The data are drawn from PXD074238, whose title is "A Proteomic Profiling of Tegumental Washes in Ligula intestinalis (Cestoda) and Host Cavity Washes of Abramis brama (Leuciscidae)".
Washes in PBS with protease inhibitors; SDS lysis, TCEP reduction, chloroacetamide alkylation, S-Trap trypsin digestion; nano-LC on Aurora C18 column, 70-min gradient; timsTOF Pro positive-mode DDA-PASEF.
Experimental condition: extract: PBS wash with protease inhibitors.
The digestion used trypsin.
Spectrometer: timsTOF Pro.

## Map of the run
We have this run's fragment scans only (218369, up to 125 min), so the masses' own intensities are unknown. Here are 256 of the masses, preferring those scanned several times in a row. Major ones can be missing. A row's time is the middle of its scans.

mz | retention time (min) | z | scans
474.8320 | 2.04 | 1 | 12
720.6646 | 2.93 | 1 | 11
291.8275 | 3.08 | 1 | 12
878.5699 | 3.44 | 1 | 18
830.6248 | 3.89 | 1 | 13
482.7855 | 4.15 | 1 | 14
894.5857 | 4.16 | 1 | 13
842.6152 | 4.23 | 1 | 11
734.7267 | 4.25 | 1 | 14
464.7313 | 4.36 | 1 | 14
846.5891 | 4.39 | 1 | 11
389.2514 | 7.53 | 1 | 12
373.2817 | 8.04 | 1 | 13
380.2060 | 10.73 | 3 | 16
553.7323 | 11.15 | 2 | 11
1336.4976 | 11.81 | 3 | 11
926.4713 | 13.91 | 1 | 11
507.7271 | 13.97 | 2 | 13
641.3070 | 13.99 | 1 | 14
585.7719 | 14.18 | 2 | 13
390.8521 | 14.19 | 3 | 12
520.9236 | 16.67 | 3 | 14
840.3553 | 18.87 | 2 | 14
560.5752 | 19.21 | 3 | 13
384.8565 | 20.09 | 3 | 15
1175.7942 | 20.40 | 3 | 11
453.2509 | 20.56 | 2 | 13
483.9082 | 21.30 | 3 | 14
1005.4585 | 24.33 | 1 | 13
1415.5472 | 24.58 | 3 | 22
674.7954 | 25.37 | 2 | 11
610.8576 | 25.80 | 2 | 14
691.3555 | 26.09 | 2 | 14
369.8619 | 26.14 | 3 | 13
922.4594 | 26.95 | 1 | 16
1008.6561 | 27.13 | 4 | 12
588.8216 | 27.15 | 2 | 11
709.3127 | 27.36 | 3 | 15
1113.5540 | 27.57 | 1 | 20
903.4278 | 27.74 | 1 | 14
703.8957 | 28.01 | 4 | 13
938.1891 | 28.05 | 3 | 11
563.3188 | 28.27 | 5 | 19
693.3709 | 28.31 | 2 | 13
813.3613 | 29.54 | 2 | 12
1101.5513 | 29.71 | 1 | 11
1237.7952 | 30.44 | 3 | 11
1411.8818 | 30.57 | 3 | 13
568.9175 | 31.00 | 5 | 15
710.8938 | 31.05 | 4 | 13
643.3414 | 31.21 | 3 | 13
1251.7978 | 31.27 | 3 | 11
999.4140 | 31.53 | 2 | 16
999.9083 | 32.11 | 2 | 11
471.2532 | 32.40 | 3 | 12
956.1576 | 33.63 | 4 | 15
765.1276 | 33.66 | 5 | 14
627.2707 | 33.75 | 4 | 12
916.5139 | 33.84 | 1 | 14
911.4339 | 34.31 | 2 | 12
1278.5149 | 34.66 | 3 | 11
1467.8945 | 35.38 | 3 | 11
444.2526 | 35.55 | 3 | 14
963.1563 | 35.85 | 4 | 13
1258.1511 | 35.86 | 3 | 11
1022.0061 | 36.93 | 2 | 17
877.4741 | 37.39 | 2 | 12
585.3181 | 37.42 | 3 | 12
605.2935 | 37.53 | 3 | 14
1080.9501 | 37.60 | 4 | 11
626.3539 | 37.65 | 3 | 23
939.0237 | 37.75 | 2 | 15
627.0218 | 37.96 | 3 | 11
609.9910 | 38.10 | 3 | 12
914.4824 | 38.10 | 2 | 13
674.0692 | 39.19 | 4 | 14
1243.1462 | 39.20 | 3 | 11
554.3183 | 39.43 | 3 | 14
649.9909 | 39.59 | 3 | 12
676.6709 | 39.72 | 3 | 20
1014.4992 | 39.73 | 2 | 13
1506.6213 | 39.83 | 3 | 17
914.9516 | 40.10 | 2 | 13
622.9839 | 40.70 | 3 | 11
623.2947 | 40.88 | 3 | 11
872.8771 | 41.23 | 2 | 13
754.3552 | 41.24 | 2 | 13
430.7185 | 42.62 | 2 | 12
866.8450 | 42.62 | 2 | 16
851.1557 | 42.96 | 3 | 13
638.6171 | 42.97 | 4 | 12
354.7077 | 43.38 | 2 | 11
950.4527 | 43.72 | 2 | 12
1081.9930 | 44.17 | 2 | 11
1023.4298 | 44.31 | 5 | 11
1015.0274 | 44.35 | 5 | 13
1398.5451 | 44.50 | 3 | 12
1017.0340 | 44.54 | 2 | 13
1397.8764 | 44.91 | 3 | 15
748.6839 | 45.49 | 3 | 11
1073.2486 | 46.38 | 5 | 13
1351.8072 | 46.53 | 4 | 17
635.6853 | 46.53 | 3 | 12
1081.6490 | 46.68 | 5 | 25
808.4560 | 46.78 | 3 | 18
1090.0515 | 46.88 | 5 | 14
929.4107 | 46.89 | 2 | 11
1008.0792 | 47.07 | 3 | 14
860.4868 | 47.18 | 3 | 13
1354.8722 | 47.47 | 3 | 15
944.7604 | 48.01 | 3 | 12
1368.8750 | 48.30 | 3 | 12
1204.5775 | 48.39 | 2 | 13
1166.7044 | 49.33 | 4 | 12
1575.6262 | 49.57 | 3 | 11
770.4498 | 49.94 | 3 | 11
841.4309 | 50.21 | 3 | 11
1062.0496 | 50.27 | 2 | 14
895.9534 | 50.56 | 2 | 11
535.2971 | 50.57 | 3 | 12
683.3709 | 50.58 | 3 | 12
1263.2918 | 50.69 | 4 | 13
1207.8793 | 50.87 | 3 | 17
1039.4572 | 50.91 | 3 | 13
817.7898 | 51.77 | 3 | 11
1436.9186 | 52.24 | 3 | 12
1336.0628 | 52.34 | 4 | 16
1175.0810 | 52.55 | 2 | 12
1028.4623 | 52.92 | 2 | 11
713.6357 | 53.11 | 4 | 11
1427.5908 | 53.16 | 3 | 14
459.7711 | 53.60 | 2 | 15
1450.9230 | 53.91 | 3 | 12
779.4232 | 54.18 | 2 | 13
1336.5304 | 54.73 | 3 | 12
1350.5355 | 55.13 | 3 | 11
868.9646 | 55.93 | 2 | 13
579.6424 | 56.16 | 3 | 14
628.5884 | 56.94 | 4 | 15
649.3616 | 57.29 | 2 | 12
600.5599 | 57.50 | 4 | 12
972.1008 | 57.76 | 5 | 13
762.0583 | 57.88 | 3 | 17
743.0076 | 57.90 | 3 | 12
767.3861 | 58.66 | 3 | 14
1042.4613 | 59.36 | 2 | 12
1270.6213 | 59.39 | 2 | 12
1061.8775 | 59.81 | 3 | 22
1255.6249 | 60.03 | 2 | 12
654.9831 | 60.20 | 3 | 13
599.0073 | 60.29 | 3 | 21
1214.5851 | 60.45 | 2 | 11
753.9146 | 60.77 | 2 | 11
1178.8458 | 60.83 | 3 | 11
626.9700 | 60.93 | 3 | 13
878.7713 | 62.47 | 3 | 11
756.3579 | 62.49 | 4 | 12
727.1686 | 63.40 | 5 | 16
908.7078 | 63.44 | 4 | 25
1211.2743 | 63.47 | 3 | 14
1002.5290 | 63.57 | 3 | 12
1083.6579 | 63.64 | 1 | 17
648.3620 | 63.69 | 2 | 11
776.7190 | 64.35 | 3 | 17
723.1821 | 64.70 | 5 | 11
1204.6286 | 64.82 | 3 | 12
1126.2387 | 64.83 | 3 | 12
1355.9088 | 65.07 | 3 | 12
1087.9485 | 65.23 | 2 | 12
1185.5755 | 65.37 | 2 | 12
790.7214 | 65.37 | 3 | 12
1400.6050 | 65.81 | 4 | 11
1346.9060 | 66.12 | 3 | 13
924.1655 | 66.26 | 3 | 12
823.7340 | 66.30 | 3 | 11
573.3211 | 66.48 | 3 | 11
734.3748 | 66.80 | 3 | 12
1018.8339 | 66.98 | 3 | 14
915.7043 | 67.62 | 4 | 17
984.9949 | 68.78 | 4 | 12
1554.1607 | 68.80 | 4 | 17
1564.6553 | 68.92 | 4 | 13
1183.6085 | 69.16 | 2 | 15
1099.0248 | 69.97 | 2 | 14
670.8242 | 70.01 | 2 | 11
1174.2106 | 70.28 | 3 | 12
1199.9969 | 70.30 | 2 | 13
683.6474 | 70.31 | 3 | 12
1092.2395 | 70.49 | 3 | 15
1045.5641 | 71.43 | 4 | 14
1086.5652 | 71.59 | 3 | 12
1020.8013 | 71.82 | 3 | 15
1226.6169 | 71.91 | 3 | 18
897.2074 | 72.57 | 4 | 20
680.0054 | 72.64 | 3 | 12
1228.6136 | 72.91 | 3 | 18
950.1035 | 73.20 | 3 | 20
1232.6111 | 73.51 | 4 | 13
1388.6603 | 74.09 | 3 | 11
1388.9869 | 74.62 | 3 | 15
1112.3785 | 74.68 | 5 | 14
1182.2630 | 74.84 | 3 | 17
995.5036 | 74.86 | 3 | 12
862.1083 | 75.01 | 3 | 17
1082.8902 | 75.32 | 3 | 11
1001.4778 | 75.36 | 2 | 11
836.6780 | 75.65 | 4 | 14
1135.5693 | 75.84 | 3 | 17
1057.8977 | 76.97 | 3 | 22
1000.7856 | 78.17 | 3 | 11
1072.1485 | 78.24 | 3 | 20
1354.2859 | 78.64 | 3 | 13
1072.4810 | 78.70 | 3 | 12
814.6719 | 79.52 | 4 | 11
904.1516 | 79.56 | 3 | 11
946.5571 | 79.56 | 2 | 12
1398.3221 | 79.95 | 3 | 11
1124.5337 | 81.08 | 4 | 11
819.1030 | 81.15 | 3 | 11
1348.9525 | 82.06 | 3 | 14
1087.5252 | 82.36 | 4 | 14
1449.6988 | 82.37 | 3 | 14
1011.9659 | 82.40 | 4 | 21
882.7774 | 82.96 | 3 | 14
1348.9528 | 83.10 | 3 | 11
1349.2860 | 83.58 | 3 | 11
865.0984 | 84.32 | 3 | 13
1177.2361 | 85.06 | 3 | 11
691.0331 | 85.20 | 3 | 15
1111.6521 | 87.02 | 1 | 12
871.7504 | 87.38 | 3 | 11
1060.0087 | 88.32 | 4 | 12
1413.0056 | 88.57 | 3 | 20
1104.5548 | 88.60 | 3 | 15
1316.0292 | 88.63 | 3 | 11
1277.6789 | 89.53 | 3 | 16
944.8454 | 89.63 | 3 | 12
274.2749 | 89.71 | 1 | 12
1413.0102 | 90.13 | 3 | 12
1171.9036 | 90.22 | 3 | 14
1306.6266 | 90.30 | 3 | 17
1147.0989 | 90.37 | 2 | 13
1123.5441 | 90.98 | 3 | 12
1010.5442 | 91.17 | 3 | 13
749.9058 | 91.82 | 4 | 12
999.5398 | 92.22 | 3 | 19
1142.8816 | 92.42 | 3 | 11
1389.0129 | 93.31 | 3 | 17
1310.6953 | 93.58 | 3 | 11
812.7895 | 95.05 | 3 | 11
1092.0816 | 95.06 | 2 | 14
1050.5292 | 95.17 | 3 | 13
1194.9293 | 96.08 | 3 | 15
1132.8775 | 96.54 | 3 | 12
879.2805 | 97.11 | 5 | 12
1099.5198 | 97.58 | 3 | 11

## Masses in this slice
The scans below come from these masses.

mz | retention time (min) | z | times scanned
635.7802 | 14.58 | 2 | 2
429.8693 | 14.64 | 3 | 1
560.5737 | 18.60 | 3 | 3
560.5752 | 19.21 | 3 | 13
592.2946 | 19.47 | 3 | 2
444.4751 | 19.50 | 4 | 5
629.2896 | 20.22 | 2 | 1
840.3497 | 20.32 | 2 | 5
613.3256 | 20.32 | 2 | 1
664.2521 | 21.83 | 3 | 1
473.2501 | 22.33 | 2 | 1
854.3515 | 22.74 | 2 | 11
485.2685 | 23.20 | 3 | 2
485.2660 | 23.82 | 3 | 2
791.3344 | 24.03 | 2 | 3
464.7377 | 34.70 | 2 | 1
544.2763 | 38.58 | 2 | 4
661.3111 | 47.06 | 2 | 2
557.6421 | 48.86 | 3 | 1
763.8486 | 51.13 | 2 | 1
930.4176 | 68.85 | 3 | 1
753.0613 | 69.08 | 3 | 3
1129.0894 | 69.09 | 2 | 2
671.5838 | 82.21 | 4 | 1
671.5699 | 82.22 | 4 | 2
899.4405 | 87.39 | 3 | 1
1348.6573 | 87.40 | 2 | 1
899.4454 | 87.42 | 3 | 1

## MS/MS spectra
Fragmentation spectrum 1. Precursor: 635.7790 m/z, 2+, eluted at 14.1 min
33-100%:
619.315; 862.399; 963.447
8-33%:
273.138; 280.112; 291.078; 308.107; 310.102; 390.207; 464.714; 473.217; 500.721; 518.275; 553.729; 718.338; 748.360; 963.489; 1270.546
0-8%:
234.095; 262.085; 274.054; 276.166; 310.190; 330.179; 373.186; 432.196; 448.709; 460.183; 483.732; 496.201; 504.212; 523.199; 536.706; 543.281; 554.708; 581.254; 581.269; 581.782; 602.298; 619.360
First choice: FC(+57.02)TNETQNTR
Conf.: 0.99
Other contenders: -
Peak assignments:
262.085	internal-C(+57.02)T
276.166	y2
280.112	a2
308.107	b2
373.186	y3-NH3
390.207	y3
473.217	y8-H2O++
518.275	y4
523.199	b4
553.729	y9-NH3++
602.298	y5-NH3
619.315	y5
748.360	y6
862.399	y7
963.447	y8
1270.546	precursor

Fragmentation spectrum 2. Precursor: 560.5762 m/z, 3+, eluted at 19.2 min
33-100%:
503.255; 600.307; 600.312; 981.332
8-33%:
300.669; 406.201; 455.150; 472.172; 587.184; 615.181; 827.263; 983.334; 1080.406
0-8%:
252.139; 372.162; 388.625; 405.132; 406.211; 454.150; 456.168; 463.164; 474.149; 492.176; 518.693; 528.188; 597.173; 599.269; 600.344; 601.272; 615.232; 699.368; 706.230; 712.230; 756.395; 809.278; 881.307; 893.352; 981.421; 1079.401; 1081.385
First choice: DSDHC(+57.02)PDPGVPPGSSR
Conf.: 0.99
Other contenders: -
Peak assignments:
405.132	b7-H2O++
406.201	y4
455.150	b4
503.255	y5
587.184	a5
597.173	b5-H2O
600.312	y6
615.181	b5
699.368	y7
712.230	b6
756.395	y8
827.263	b7
981.332	b9
1080.406	b10

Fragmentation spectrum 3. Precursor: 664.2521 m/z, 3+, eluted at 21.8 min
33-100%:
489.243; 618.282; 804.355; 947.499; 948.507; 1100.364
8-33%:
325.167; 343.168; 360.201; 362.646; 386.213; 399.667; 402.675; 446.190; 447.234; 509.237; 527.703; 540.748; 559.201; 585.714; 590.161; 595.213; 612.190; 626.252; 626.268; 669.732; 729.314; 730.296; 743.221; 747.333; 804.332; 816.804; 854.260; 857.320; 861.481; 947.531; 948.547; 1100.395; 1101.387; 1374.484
First choice: unassigned

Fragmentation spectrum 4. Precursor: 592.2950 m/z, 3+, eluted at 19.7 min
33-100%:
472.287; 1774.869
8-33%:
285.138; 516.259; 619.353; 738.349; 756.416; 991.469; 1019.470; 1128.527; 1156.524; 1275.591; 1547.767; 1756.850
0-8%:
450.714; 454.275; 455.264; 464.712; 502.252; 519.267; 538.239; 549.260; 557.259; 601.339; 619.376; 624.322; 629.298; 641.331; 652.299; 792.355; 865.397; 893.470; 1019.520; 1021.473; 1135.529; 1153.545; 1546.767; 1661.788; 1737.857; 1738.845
First choice: LDTHRDGSHHFPISR
Conf.: 0.99
Other contenders: -
Peak assignments:
454.275	y4-H2O
455.264	y4-NH3
472.287	y4
516.259	y13+++
519.267	y9++
601.339	y5-H2O
619.353	y5
652.299	b11++
738.349	b6
756.416	y6
893.470	y7
991.469	a9
1019.470	b9
1019.520	y9-H2O
1128.527	a10
1135.529	y10-NH3
1156.524	b10
1546.767	y13
1661.788	y14
1774.869	precursor

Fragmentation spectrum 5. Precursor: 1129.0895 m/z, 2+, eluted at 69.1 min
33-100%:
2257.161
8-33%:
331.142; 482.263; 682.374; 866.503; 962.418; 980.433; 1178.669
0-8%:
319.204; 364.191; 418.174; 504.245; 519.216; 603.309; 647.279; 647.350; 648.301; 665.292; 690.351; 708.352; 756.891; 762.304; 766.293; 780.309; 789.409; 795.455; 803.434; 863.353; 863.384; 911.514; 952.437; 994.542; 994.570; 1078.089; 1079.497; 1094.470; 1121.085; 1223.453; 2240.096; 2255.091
First choice: GGFSSTQDTVVALQALSLYATK
Conf.: 0.90
Other contenders: -
Peak assignments:
331.142	b4-H2O
418.174	b5-H2O
482.263	y4
519.216	b6-H2O
647.279	b7-H2O
665.292	b7
682.374	y6
762.304	b8-H2O
780.309	b8
795.455	y7
863.353	b9-H2O
866.503	y8
911.514	y17++
952.437	a10
962.418	b10-H2O
980.433	b10
994.570	y9
1079.497	b11
1178.669	y11
2257.161	precursor

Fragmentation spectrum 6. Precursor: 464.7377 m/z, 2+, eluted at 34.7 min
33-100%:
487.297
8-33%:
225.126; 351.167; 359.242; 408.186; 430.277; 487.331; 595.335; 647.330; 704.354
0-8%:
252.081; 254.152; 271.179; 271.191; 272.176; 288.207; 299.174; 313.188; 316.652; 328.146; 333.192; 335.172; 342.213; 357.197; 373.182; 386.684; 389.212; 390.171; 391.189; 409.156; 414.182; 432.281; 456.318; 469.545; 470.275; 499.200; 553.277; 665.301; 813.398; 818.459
First choice: (-17.03)-QLGC(+57.02)GAALR
Conf.: 0.99
Other contenders: -
Peak assignments:
225.126	b2
254.152	a3
271.179	y2-NH3
288.207	y2
313.188	internal-GAAL
342.213	y3-NH3
359.242	y3
430.277	y4
470.275	y5-NH3
487.297	y5
499.200	b5
647.330	y6
704.354	y7

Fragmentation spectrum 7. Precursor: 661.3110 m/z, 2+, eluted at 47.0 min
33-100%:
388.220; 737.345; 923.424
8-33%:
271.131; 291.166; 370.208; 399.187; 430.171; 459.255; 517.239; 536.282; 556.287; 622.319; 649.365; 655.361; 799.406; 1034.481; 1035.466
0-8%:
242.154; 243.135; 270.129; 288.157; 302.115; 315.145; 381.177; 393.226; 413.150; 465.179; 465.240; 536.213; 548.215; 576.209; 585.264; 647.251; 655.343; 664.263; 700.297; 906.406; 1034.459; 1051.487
First choice: (+27.99)-EIQWDYAPSGK
Conf.: 0.85
Other contenders: -
Peak assignments:
243.135	a2
271.131	b2
291.166	y3
302.115	internal-WD
315.145	internal-QW
370.208	y4-H2O
381.177	b3-H2O
388.220	y4
399.187	b3
430.171	internal-QWD
459.255	y5
465.179	internal-WDY
517.239	y9-H2O++
536.213	internal-WDYA
585.264	b4
622.319	y6
700.297	b5
737.345	y7
906.406	y8-NH3
923.424	y8
1034.459	y9-NH3
1051.487	y9

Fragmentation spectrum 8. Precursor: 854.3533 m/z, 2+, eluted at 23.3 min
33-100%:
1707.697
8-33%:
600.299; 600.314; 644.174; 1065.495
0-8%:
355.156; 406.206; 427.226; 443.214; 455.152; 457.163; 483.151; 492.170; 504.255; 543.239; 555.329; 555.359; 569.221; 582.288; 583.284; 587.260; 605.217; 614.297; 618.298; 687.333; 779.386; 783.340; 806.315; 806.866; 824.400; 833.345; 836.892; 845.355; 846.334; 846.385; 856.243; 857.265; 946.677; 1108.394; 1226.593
First choice: (+27.99)-DSDHC(+57.02)PDPGVPPGSSR
Conf.: 0.25
Other contenders: -
Peak assignments:
406.206	y4
427.226	y9++
455.152	a4
483.151	b4
583.284	y6-NH3
600.314	y6
845.355	precursor-H2O++
1108.394	b10

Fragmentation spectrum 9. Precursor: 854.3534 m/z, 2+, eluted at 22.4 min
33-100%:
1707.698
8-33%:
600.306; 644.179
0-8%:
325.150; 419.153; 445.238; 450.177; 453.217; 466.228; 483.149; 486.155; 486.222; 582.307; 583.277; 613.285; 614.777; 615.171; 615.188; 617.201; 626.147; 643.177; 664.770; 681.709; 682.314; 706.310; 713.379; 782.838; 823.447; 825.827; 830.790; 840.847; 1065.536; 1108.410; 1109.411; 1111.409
First choice: (+27.99)-DSDHC(+57.02)PDPGVPPGSSR
Conf.: 0.35
Other contenders: -
Peak assignments:
466.228	internal-PDPGV
483.149	b4
486.222	y5-NH3
582.307	y6-H2O
583.277	y6-NH3
600.306	y6
613.285	y12++
643.177	b5
782.838	y15++
1065.536	y11
1108.410	b10
1109.411	b10 iso1
1707.698	precursor

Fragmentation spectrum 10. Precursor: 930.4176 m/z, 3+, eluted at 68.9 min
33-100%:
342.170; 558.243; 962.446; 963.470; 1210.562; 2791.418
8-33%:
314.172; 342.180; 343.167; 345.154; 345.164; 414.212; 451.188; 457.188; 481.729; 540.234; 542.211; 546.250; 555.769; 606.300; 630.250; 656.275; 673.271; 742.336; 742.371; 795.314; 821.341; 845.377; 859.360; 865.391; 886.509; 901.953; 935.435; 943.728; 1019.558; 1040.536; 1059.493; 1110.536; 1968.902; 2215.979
First choice: (+42.01)-ADLDTDFTSGDAGASLTFPMQC(+57.02)SALR
Conf.: 0.90
Other contenders: -
Peak assignments:
314.172	a3
342.170	b3
457.188	b4
481.729	y8++
540.234	b5-H2O
546.250	y9-H2O++
558.243	b5
606.300	y5
673.271	b6
865.391	y7
962.446	y8
1210.562	y10

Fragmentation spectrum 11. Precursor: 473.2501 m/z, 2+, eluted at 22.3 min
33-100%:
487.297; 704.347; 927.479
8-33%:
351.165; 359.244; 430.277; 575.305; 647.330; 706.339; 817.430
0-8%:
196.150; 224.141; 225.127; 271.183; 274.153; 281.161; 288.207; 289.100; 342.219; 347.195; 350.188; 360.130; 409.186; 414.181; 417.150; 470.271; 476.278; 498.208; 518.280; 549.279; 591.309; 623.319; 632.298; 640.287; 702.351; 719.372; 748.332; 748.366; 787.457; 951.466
Against scan 6, the neutral mass is about 17.02 Da heavier. Shared peaks include scan 6's y2, y3, y4, y5, y6 and y7.
First choice: QLGC(+57.02)GAALR
Conf.: 0.99
Other contenders: -
Peak assignments:
224.141	b2-H2O
225.127	b2-NH3
281.161	b3-H2O
288.207	y2
342.219	y3-NH3
359.244	y3
360.130	internal-C(+57.02)GAA
430.277	y4
470.271	y5-NH3
487.297	y5
498.208	b5-H2O
640.287	b7-H2O
647.330	y6
704.347	y7
817.430	y8

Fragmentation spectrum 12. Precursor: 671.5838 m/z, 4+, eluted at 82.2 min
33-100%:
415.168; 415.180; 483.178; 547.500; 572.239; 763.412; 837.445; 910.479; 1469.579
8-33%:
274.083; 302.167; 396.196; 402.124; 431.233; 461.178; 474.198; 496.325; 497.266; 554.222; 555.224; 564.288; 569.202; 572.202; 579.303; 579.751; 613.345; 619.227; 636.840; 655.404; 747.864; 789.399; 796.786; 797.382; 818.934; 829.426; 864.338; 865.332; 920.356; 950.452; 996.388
First choice: EQQDAYEFFTSLVDQLDEHLKK
Conf.: 0.60
Other contenders: -
Peak assignments:
483.178	b4-H2O
497.266	y8-NH3++
554.222	b5-H2O
572.239	b5
763.412	y13++
864.338	b7
910.479	y15++

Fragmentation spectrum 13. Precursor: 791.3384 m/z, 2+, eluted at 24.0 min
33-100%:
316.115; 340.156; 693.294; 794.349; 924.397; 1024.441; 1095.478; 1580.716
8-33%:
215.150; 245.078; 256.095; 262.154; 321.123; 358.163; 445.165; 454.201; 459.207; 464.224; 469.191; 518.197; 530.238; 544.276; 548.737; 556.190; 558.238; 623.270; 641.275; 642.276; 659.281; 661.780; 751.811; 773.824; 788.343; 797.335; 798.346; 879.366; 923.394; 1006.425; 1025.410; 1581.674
First choice: ELDEATETNDAMSR
Conf.: 0.99
Other contenders: -
Peak assignments:
245.078	internal-DE
262.154	y2
316.115	internal-DEA
340.156	b3-H2O
358.163	b3
464.224	y4
469.191	b4-H2O
558.238	b5
641.275	b6-H2O
659.281	b6
693.294	y6
788.343	b7
794.349	y7
923.394	y8
1006.425	y9-H2O
1024.441	y9
1095.478	y10
1581.674	precursor

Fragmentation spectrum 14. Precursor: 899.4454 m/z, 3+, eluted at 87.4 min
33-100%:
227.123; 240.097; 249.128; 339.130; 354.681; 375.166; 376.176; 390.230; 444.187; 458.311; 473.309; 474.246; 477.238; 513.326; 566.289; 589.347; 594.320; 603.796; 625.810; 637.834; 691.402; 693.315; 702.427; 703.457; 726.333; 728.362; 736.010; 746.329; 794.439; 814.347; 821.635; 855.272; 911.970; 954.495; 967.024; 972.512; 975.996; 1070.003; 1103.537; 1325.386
First choice: TFDPEGVILYAESSPDSWIMLGLR
Conf.: 0.90
Other contenders: -
Peak assignments:
249.128	b2
458.311	y4
477.238	internal-LYAE
589.347	y5
594.320	y10++
637.834	y11++
702.427	y6
746.329	b7
954.495	b9-H2O
972.512	b9
975.996	y17++

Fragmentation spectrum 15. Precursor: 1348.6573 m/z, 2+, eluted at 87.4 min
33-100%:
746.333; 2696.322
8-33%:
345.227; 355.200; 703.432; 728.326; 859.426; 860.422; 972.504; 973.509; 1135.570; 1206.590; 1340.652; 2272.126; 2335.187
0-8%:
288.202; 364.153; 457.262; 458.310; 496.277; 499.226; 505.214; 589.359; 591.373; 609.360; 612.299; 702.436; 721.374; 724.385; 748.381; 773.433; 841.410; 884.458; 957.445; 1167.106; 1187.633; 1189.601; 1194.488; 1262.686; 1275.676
The same neutral mass as scan 14, at another charge and at about the same time. The peaks in common include that scan's b7, b9, y4, y5 and y6.
First choice: TFDPEGVILYAESSPDSWIMLGLR
Conf.: 0.99
Other contenders: -
Peak assignments:
288.202	y2
345.227	y3
364.153	b3
458.310	y4
496.277	internal-PEGVI
589.359	y5
609.360	internal-PEGVIL
702.436	y6
728.326	b7-H2O
746.333	b7
841.410	b8-H2O
859.426	b8
972.504	b9
1135.570	b10
1167.106	y21++
1187.633	y10
1206.590	b11
2696.322	precursor

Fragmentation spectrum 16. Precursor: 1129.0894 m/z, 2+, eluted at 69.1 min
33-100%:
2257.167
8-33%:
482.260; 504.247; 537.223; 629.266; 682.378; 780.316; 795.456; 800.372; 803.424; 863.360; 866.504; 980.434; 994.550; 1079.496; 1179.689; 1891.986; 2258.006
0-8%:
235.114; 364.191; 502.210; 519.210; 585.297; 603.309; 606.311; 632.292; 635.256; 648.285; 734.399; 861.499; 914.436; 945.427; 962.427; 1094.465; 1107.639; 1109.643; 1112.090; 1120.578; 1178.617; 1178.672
Same precursor as scan 5 and at about the same time. Shared peaks include that scan's b10, b11, y4, y6, y7, y8, y9 and y11.
First choice: GGFSSTQDTVVALQALSLYATK
Conf.: 0.90
Other contenders: -
Peak assignments:
482.260	y4
519.210	b6-H2O
537.223	b6
682.378	y6
780.316	b8
795.456	y7
863.360	b9-H2O
866.504	y8
962.427	b10-H2O
980.434	b10
994.550	y9
1079.496	b11
1107.639	y10
1120.578	precursor-NH3++
1178.672	y11
1891.986	y18-NH3
2257.167	precursor

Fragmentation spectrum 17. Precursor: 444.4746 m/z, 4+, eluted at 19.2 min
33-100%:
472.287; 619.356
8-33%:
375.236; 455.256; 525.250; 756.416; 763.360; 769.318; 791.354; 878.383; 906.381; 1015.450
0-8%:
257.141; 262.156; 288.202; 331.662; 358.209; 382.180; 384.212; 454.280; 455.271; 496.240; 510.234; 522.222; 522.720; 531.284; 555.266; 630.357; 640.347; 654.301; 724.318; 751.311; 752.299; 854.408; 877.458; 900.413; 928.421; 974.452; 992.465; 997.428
Same neutral mass as scan 4, in a different charge state. The peaks in common include scan 4's y4, y5 and y6.
First choice: LDTHRDGSHHFPISR
Conf.: 0.90
Other contenders: -
Peak assignments:
358.209	y3-NH3
375.236	y3
454.280	y4-H2O
455.256	y4-NH3
472.287	y4
510.234	b9++
619.356	y5
756.416	y6

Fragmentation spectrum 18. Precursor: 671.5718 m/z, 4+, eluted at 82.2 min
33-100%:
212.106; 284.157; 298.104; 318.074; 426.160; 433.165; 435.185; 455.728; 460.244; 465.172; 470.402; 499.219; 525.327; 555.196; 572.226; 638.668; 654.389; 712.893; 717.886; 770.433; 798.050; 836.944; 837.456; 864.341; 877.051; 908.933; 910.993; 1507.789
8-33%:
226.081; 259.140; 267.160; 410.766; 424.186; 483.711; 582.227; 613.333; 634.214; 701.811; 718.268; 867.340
First choice: EQQDAYEFFTSLVDQLDEHLKK
Conf.: 0.60
Other contenders: -
Peak assignments:
424.186	internal-EFF
555.196	b5-NH3
572.226	b5
654.389	y5
712.893	y12++
718.268	b6-NH3
836.944	y14++
864.341	b7
1507.789	y13-H2O

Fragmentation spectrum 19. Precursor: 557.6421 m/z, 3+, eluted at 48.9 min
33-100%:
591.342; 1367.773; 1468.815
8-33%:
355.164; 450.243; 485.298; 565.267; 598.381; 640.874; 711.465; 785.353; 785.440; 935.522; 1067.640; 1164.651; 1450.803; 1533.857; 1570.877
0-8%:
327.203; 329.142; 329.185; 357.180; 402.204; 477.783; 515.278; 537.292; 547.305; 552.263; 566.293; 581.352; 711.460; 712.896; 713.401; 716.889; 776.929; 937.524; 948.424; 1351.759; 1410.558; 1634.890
First choice: TTTSVNIQDLLPGRR
Conf.: 0.99
Other contenders: -
Peak assignments:
327.203	internal-VNI
357.180	internal-IQD
477.783	y8++
485.298	y4
581.352	y5-NH3
591.342	y10++
598.381	y5
640.874	y11++
711.460	y6
776.929	y14-NH3++
785.440	y14++
937.524	y8-NH3
1067.640	y9
1164.651	y10-NH3
1367.773	y12
1450.803	y13-H2O
1468.815	y13

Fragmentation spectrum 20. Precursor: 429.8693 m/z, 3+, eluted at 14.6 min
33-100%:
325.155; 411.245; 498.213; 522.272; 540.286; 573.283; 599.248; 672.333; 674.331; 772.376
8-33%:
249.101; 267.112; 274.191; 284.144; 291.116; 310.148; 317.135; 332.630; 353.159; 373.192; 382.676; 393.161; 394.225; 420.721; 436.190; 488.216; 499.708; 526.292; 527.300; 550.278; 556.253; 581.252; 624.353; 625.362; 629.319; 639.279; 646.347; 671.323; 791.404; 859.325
First choice: HTNYTMEHVR
Conf.: 0.99
Other contenders: -
Peak assignments:
274.191	y2
325.155	a3
353.159	b3
394.225	y3-NH3
411.245	y3
498.213	b4-H2O
522.272	y4-H2O
540.286	y4
599.248	b5-H2O
671.323	y5
772.376	y6
859.325	b7-H2O

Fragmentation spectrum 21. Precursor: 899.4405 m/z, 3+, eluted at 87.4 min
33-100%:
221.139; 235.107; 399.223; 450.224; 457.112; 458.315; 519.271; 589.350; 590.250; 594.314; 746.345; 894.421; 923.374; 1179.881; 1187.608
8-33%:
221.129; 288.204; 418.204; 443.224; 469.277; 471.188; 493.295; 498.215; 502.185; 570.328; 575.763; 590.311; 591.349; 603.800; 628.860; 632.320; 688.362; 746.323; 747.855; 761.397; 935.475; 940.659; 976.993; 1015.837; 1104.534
The same neutral mass as scan 15, in a different charge state and at about the same time. The peaks in common include scan 15's b7, y2, y4, y5 and y10.
First choice: TFDPEGVILYAESSPDSWIMLGLR
Conf.: 0.90
Other contenders: -
Peak assignments:
221.129	a2
288.204	y2
399.223	internal-EGVI
458.315	y4
589.350	y5
590.250	b5
594.314	y10++
746.345	b7
1187.608	y10

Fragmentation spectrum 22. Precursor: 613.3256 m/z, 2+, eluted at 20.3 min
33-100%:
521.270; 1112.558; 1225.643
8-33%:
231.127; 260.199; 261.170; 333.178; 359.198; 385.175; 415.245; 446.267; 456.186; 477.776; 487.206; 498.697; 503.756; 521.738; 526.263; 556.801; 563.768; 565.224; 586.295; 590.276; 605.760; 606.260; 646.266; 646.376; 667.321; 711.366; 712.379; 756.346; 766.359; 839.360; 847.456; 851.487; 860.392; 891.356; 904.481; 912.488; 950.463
First choice: IAHGNSSILADK
Conf.: 0.99
Other contenders: -
Peak assignments:
333.178	y3
446.267	y4
521.270	y10++
646.376	y6
667.321	b7
847.456	y8
904.481	y9
1112.558	y11

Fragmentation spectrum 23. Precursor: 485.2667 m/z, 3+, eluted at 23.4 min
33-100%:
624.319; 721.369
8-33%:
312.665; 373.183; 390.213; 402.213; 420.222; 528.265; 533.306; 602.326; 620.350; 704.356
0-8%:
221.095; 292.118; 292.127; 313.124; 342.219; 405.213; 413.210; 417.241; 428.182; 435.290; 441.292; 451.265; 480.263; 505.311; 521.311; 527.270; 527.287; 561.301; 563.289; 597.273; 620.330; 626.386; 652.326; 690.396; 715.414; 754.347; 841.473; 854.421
First choice: SIKGYALPPHNSR(+14.02)
Conf.: 0.85
Other contenders: -
Peak assignments:
292.127	internal-GYA
312.665	y5++
373.183	y3-NH3
390.213	y3
405.213	internal-GYAL
420.222	internal-KGYA
527.270	y4
563.289	y10++
602.326	b6-H2O
620.350	b6
624.319	y5
704.356	y6-NH3
715.414	b7-H2O
721.369	y6

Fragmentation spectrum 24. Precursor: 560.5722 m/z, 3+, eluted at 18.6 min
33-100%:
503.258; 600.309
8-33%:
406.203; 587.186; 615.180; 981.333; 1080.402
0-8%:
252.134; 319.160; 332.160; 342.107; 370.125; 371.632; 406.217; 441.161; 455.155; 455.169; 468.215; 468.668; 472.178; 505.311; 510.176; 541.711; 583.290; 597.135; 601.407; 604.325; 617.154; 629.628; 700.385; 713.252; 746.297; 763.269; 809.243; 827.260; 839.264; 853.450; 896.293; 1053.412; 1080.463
Same precursor as scan 2. Shared peaks include scan 2's b4, b5, b7, b9, b10, y4, y5 and y6.
First choice: DSDHC(+57.02)PDPGVPPGSSR
Conf.: 0.90
Other contenders: -
Peak assignments:
252.134	y5++
332.160	y3-NH3
406.203	y4
455.155	b4
503.258	y5
510.176	internal-DHC(+57.02)P
587.186	a5
600.309	y6
615.180	b5
809.243	b7-H2O
827.260	b7
853.450	y9
981.333	b9
1080.402	b10

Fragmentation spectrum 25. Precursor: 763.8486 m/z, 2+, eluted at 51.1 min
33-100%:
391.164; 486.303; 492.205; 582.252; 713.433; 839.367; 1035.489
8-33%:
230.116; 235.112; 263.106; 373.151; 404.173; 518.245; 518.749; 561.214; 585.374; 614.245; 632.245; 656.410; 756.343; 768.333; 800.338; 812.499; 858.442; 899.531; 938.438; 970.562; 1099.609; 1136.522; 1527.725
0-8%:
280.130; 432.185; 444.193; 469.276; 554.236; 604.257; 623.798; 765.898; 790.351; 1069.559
First choice: DFQTPVAWYEDR
Conf.: 0.99
Other contenders: -
Peak assignments:
235.112	a2
263.106	b2
373.151	b3-H2O
391.164	b3
492.205	b4
518.245	y8++
518.749	y8++ iso1
582.252	y4
623.798	y10-H2O++
768.333	y5
839.367	y6
938.438	y7
1035.489	y8
1136.522	y9

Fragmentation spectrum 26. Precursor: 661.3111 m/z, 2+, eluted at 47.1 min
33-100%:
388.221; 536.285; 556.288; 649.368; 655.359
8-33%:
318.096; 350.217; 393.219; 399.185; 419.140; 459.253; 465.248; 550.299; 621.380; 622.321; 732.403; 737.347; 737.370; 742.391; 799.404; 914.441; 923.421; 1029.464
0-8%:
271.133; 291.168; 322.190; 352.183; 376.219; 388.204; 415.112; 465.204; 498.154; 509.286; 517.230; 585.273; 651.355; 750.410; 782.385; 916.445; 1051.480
The same precursor as scan 7 and at about the same time. Recurring here: scan 7's b4, y3, y4, y5, y6, y7, y8 and y9.
First choice: (+27.99)-EIQWDYAPSGK
Conf.: 0.90
Other contenders: -
Peak assignments:
271.133	b2
291.168	y3
388.221	y4
399.185	b3
459.253	y5
517.230	y9-H2O++
585.273	b4
622.321	y6
737.347	y7
923.421	y8
1051.480	y9

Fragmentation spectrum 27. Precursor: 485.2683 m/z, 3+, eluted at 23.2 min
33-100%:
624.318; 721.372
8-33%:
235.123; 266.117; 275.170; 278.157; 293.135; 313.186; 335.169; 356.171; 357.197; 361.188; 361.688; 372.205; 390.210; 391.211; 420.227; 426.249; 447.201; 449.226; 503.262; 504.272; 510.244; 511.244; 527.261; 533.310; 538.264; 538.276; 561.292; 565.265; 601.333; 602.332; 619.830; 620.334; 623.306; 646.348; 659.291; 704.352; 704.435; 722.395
First choice: SIKGYALPPHNSR(+14.02)
Conf.: 0.40
Other contenders: -
Peak assignments:
361.188	y6++
390.210	y3
510.244	y4-NH3
527.261	y4
602.332	b6-H2O
620.334	b6
624.318	y5
704.352	y6-NH3
721.372	y6

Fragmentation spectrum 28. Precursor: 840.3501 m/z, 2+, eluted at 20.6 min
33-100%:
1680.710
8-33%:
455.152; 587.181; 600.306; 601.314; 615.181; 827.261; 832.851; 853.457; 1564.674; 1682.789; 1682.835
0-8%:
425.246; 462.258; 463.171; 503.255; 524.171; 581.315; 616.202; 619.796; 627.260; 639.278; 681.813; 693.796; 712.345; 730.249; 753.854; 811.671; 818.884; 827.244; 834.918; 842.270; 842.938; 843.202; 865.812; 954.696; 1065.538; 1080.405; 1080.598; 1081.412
Same neutral mass as scan 24, at another charge, but 2 min later. The peaks in common include that scan's b4, b5, b7, b10, y5, y6 and y9.
First choice: DSDHC(+57.02)PDPGVPPGSSR
Conf.: 0.90
Other contenders: -
Peak assignments:
455.152	b4
503.255	y5
600.306	y6
615.181	b5
681.813	y13++
827.261	b7
853.457	y9
1065.538	y11
1080.405	b10
1564.674	y15

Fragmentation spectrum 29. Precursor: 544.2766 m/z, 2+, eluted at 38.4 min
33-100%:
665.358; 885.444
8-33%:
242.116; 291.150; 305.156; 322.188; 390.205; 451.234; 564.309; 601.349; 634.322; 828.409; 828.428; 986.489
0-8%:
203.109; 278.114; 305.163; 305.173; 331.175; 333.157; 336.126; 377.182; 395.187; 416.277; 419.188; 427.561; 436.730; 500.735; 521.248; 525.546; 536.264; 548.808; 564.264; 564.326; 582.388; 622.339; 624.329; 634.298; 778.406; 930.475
First choice: TTGYTLEFR
Conf.: 0.99
Other contenders: -
Peak assignments:
242.116	b3-H2O
305.163	y2-NH3
322.188	y2
451.234	y3
564.309	y4
665.358	y5
828.428	y6
885.444	y7
986.489	y8

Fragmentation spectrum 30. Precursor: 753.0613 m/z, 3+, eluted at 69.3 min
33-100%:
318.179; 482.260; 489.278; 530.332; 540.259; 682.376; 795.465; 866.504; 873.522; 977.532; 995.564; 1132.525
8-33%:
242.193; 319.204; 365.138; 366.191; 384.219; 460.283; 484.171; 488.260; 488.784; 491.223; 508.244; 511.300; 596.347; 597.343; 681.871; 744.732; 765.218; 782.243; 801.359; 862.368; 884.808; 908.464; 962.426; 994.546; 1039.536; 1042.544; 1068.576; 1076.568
Same neutral mass as scan 16, at another charge and at about the same time. The peaks in common include scan 16's y4, y6, y7, y8 and y9.
First choice: GGFSSTQDTVVALQALSLYATK
Conf.: 0.90
Other contenders: -
Peak assignments:
319.204	y3
482.260	y4
488.784	y9-H2O++
489.278	y9-NH3++
682.376	y6
795.465	y7
866.504	y8
962.426	b10-H2O
977.532	y9-NH3
994.546	y9
1132.525	b12-H2O

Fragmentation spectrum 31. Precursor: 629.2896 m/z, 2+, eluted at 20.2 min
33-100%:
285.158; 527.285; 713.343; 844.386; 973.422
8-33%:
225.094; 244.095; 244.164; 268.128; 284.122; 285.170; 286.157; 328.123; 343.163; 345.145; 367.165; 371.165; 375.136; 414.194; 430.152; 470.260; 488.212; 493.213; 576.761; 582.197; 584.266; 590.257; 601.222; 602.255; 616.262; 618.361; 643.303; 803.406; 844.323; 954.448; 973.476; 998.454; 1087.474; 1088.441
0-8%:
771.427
First choice: AVNEMGEGPEPK
Conf.: 0.99
Other contenders: -
Peak assignments:
244.164	y2
268.128	b3-NH3
284.122	internal-EGP
285.158	b3
343.163	internal-VNE
414.194	b4
470.260	y4
527.285	y5
602.255	b6
713.343	y7
844.386	y8
973.422	y9
1087.474	y10

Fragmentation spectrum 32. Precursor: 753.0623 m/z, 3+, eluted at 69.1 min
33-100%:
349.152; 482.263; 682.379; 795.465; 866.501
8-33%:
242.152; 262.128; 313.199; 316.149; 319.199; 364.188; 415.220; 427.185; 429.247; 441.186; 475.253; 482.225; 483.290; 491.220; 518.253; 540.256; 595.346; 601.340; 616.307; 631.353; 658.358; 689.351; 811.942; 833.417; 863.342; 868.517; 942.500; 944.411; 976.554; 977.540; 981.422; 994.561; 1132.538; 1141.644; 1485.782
Same neutral mass as scan 5, in a different charge state and at about the same time. The peaks in common include scan 5's y4, y6, y7, y8 and y9.
First choice: GGFSSTQDTVVALQALSLYATK
Conf.: 0.90
Other contenders: -
Peak assignments:
242.152	internal-LQ
316.149	internal-DTV
319.199	y3
349.152	b4
364.188	internal-SLY
415.220	internal-DTVV
482.263	y4
595.346	y5
682.379	y6
795.465	y7
866.501	y8
976.554	y9-H2O
977.540	y9-NH3
994.561	y9
1132.538	b12-H2O

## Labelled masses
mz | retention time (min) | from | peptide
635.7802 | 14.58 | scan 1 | FC(+57.02)TNETQNTR
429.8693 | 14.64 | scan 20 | HTNYTMEHVR
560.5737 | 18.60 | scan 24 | DSDHC(+57.02)PDPGVPPGSSR
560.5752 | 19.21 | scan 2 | DSDHC(+57.02)PDPGVPPGSSR
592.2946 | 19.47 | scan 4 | LDTHRDGSHHFPISR
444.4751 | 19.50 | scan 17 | LDTHRDGSHHFPISR
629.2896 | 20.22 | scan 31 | AVNEMGEGPEPK
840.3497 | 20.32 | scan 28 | DSDHC(+57.02)PDPGVPPGSSR
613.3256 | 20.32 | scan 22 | IAHGNSSILADK
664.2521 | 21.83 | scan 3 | not assigned
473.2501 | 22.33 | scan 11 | QLGC(+57.02)GAALR
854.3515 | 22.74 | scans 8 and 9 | (+27.99)-DSDHC(+57.02)PDPGVPPGSSR (only a guess)
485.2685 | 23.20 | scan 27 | SIKGYALPPHNSR(+14.02) (only a guess)
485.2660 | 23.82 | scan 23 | SIKGYALPPHNSR(+14.02)
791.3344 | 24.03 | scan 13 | ELDEATETNDAMSR
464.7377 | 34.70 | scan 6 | (-17.03)-QLGC(+57.02)GAALR
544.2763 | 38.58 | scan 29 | TTGYTLEFR
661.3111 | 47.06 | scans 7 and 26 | (+27.99)-EIQWDYAPSGK
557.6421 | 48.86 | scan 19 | TTTSVNIQDLLPGRR
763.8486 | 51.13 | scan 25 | DFQTPVAWYEDR
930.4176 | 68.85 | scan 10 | (+42.01)-ADLDTDFTSGDAGASLTFPMQC(+57.02)SALR
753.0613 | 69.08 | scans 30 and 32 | GGFSSTQDTVVALQALSLYATK
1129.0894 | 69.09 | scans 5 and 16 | GGFSSTQDTVVALQALSLYATK
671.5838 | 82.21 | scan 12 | EQQDAYEFFTSLVDQLDEHLKK (uncertain)
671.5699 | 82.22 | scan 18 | EQQDAYEFFTSLVDQLDEHLKK (uncertain)
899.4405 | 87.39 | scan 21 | TFDPEGVILYAESSPDSWIMLGLR
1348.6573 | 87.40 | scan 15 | TFDPEGVILYAESSPDSWIMLGLR
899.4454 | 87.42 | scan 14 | TFDPEGVILYAESSPDSWIMLGLR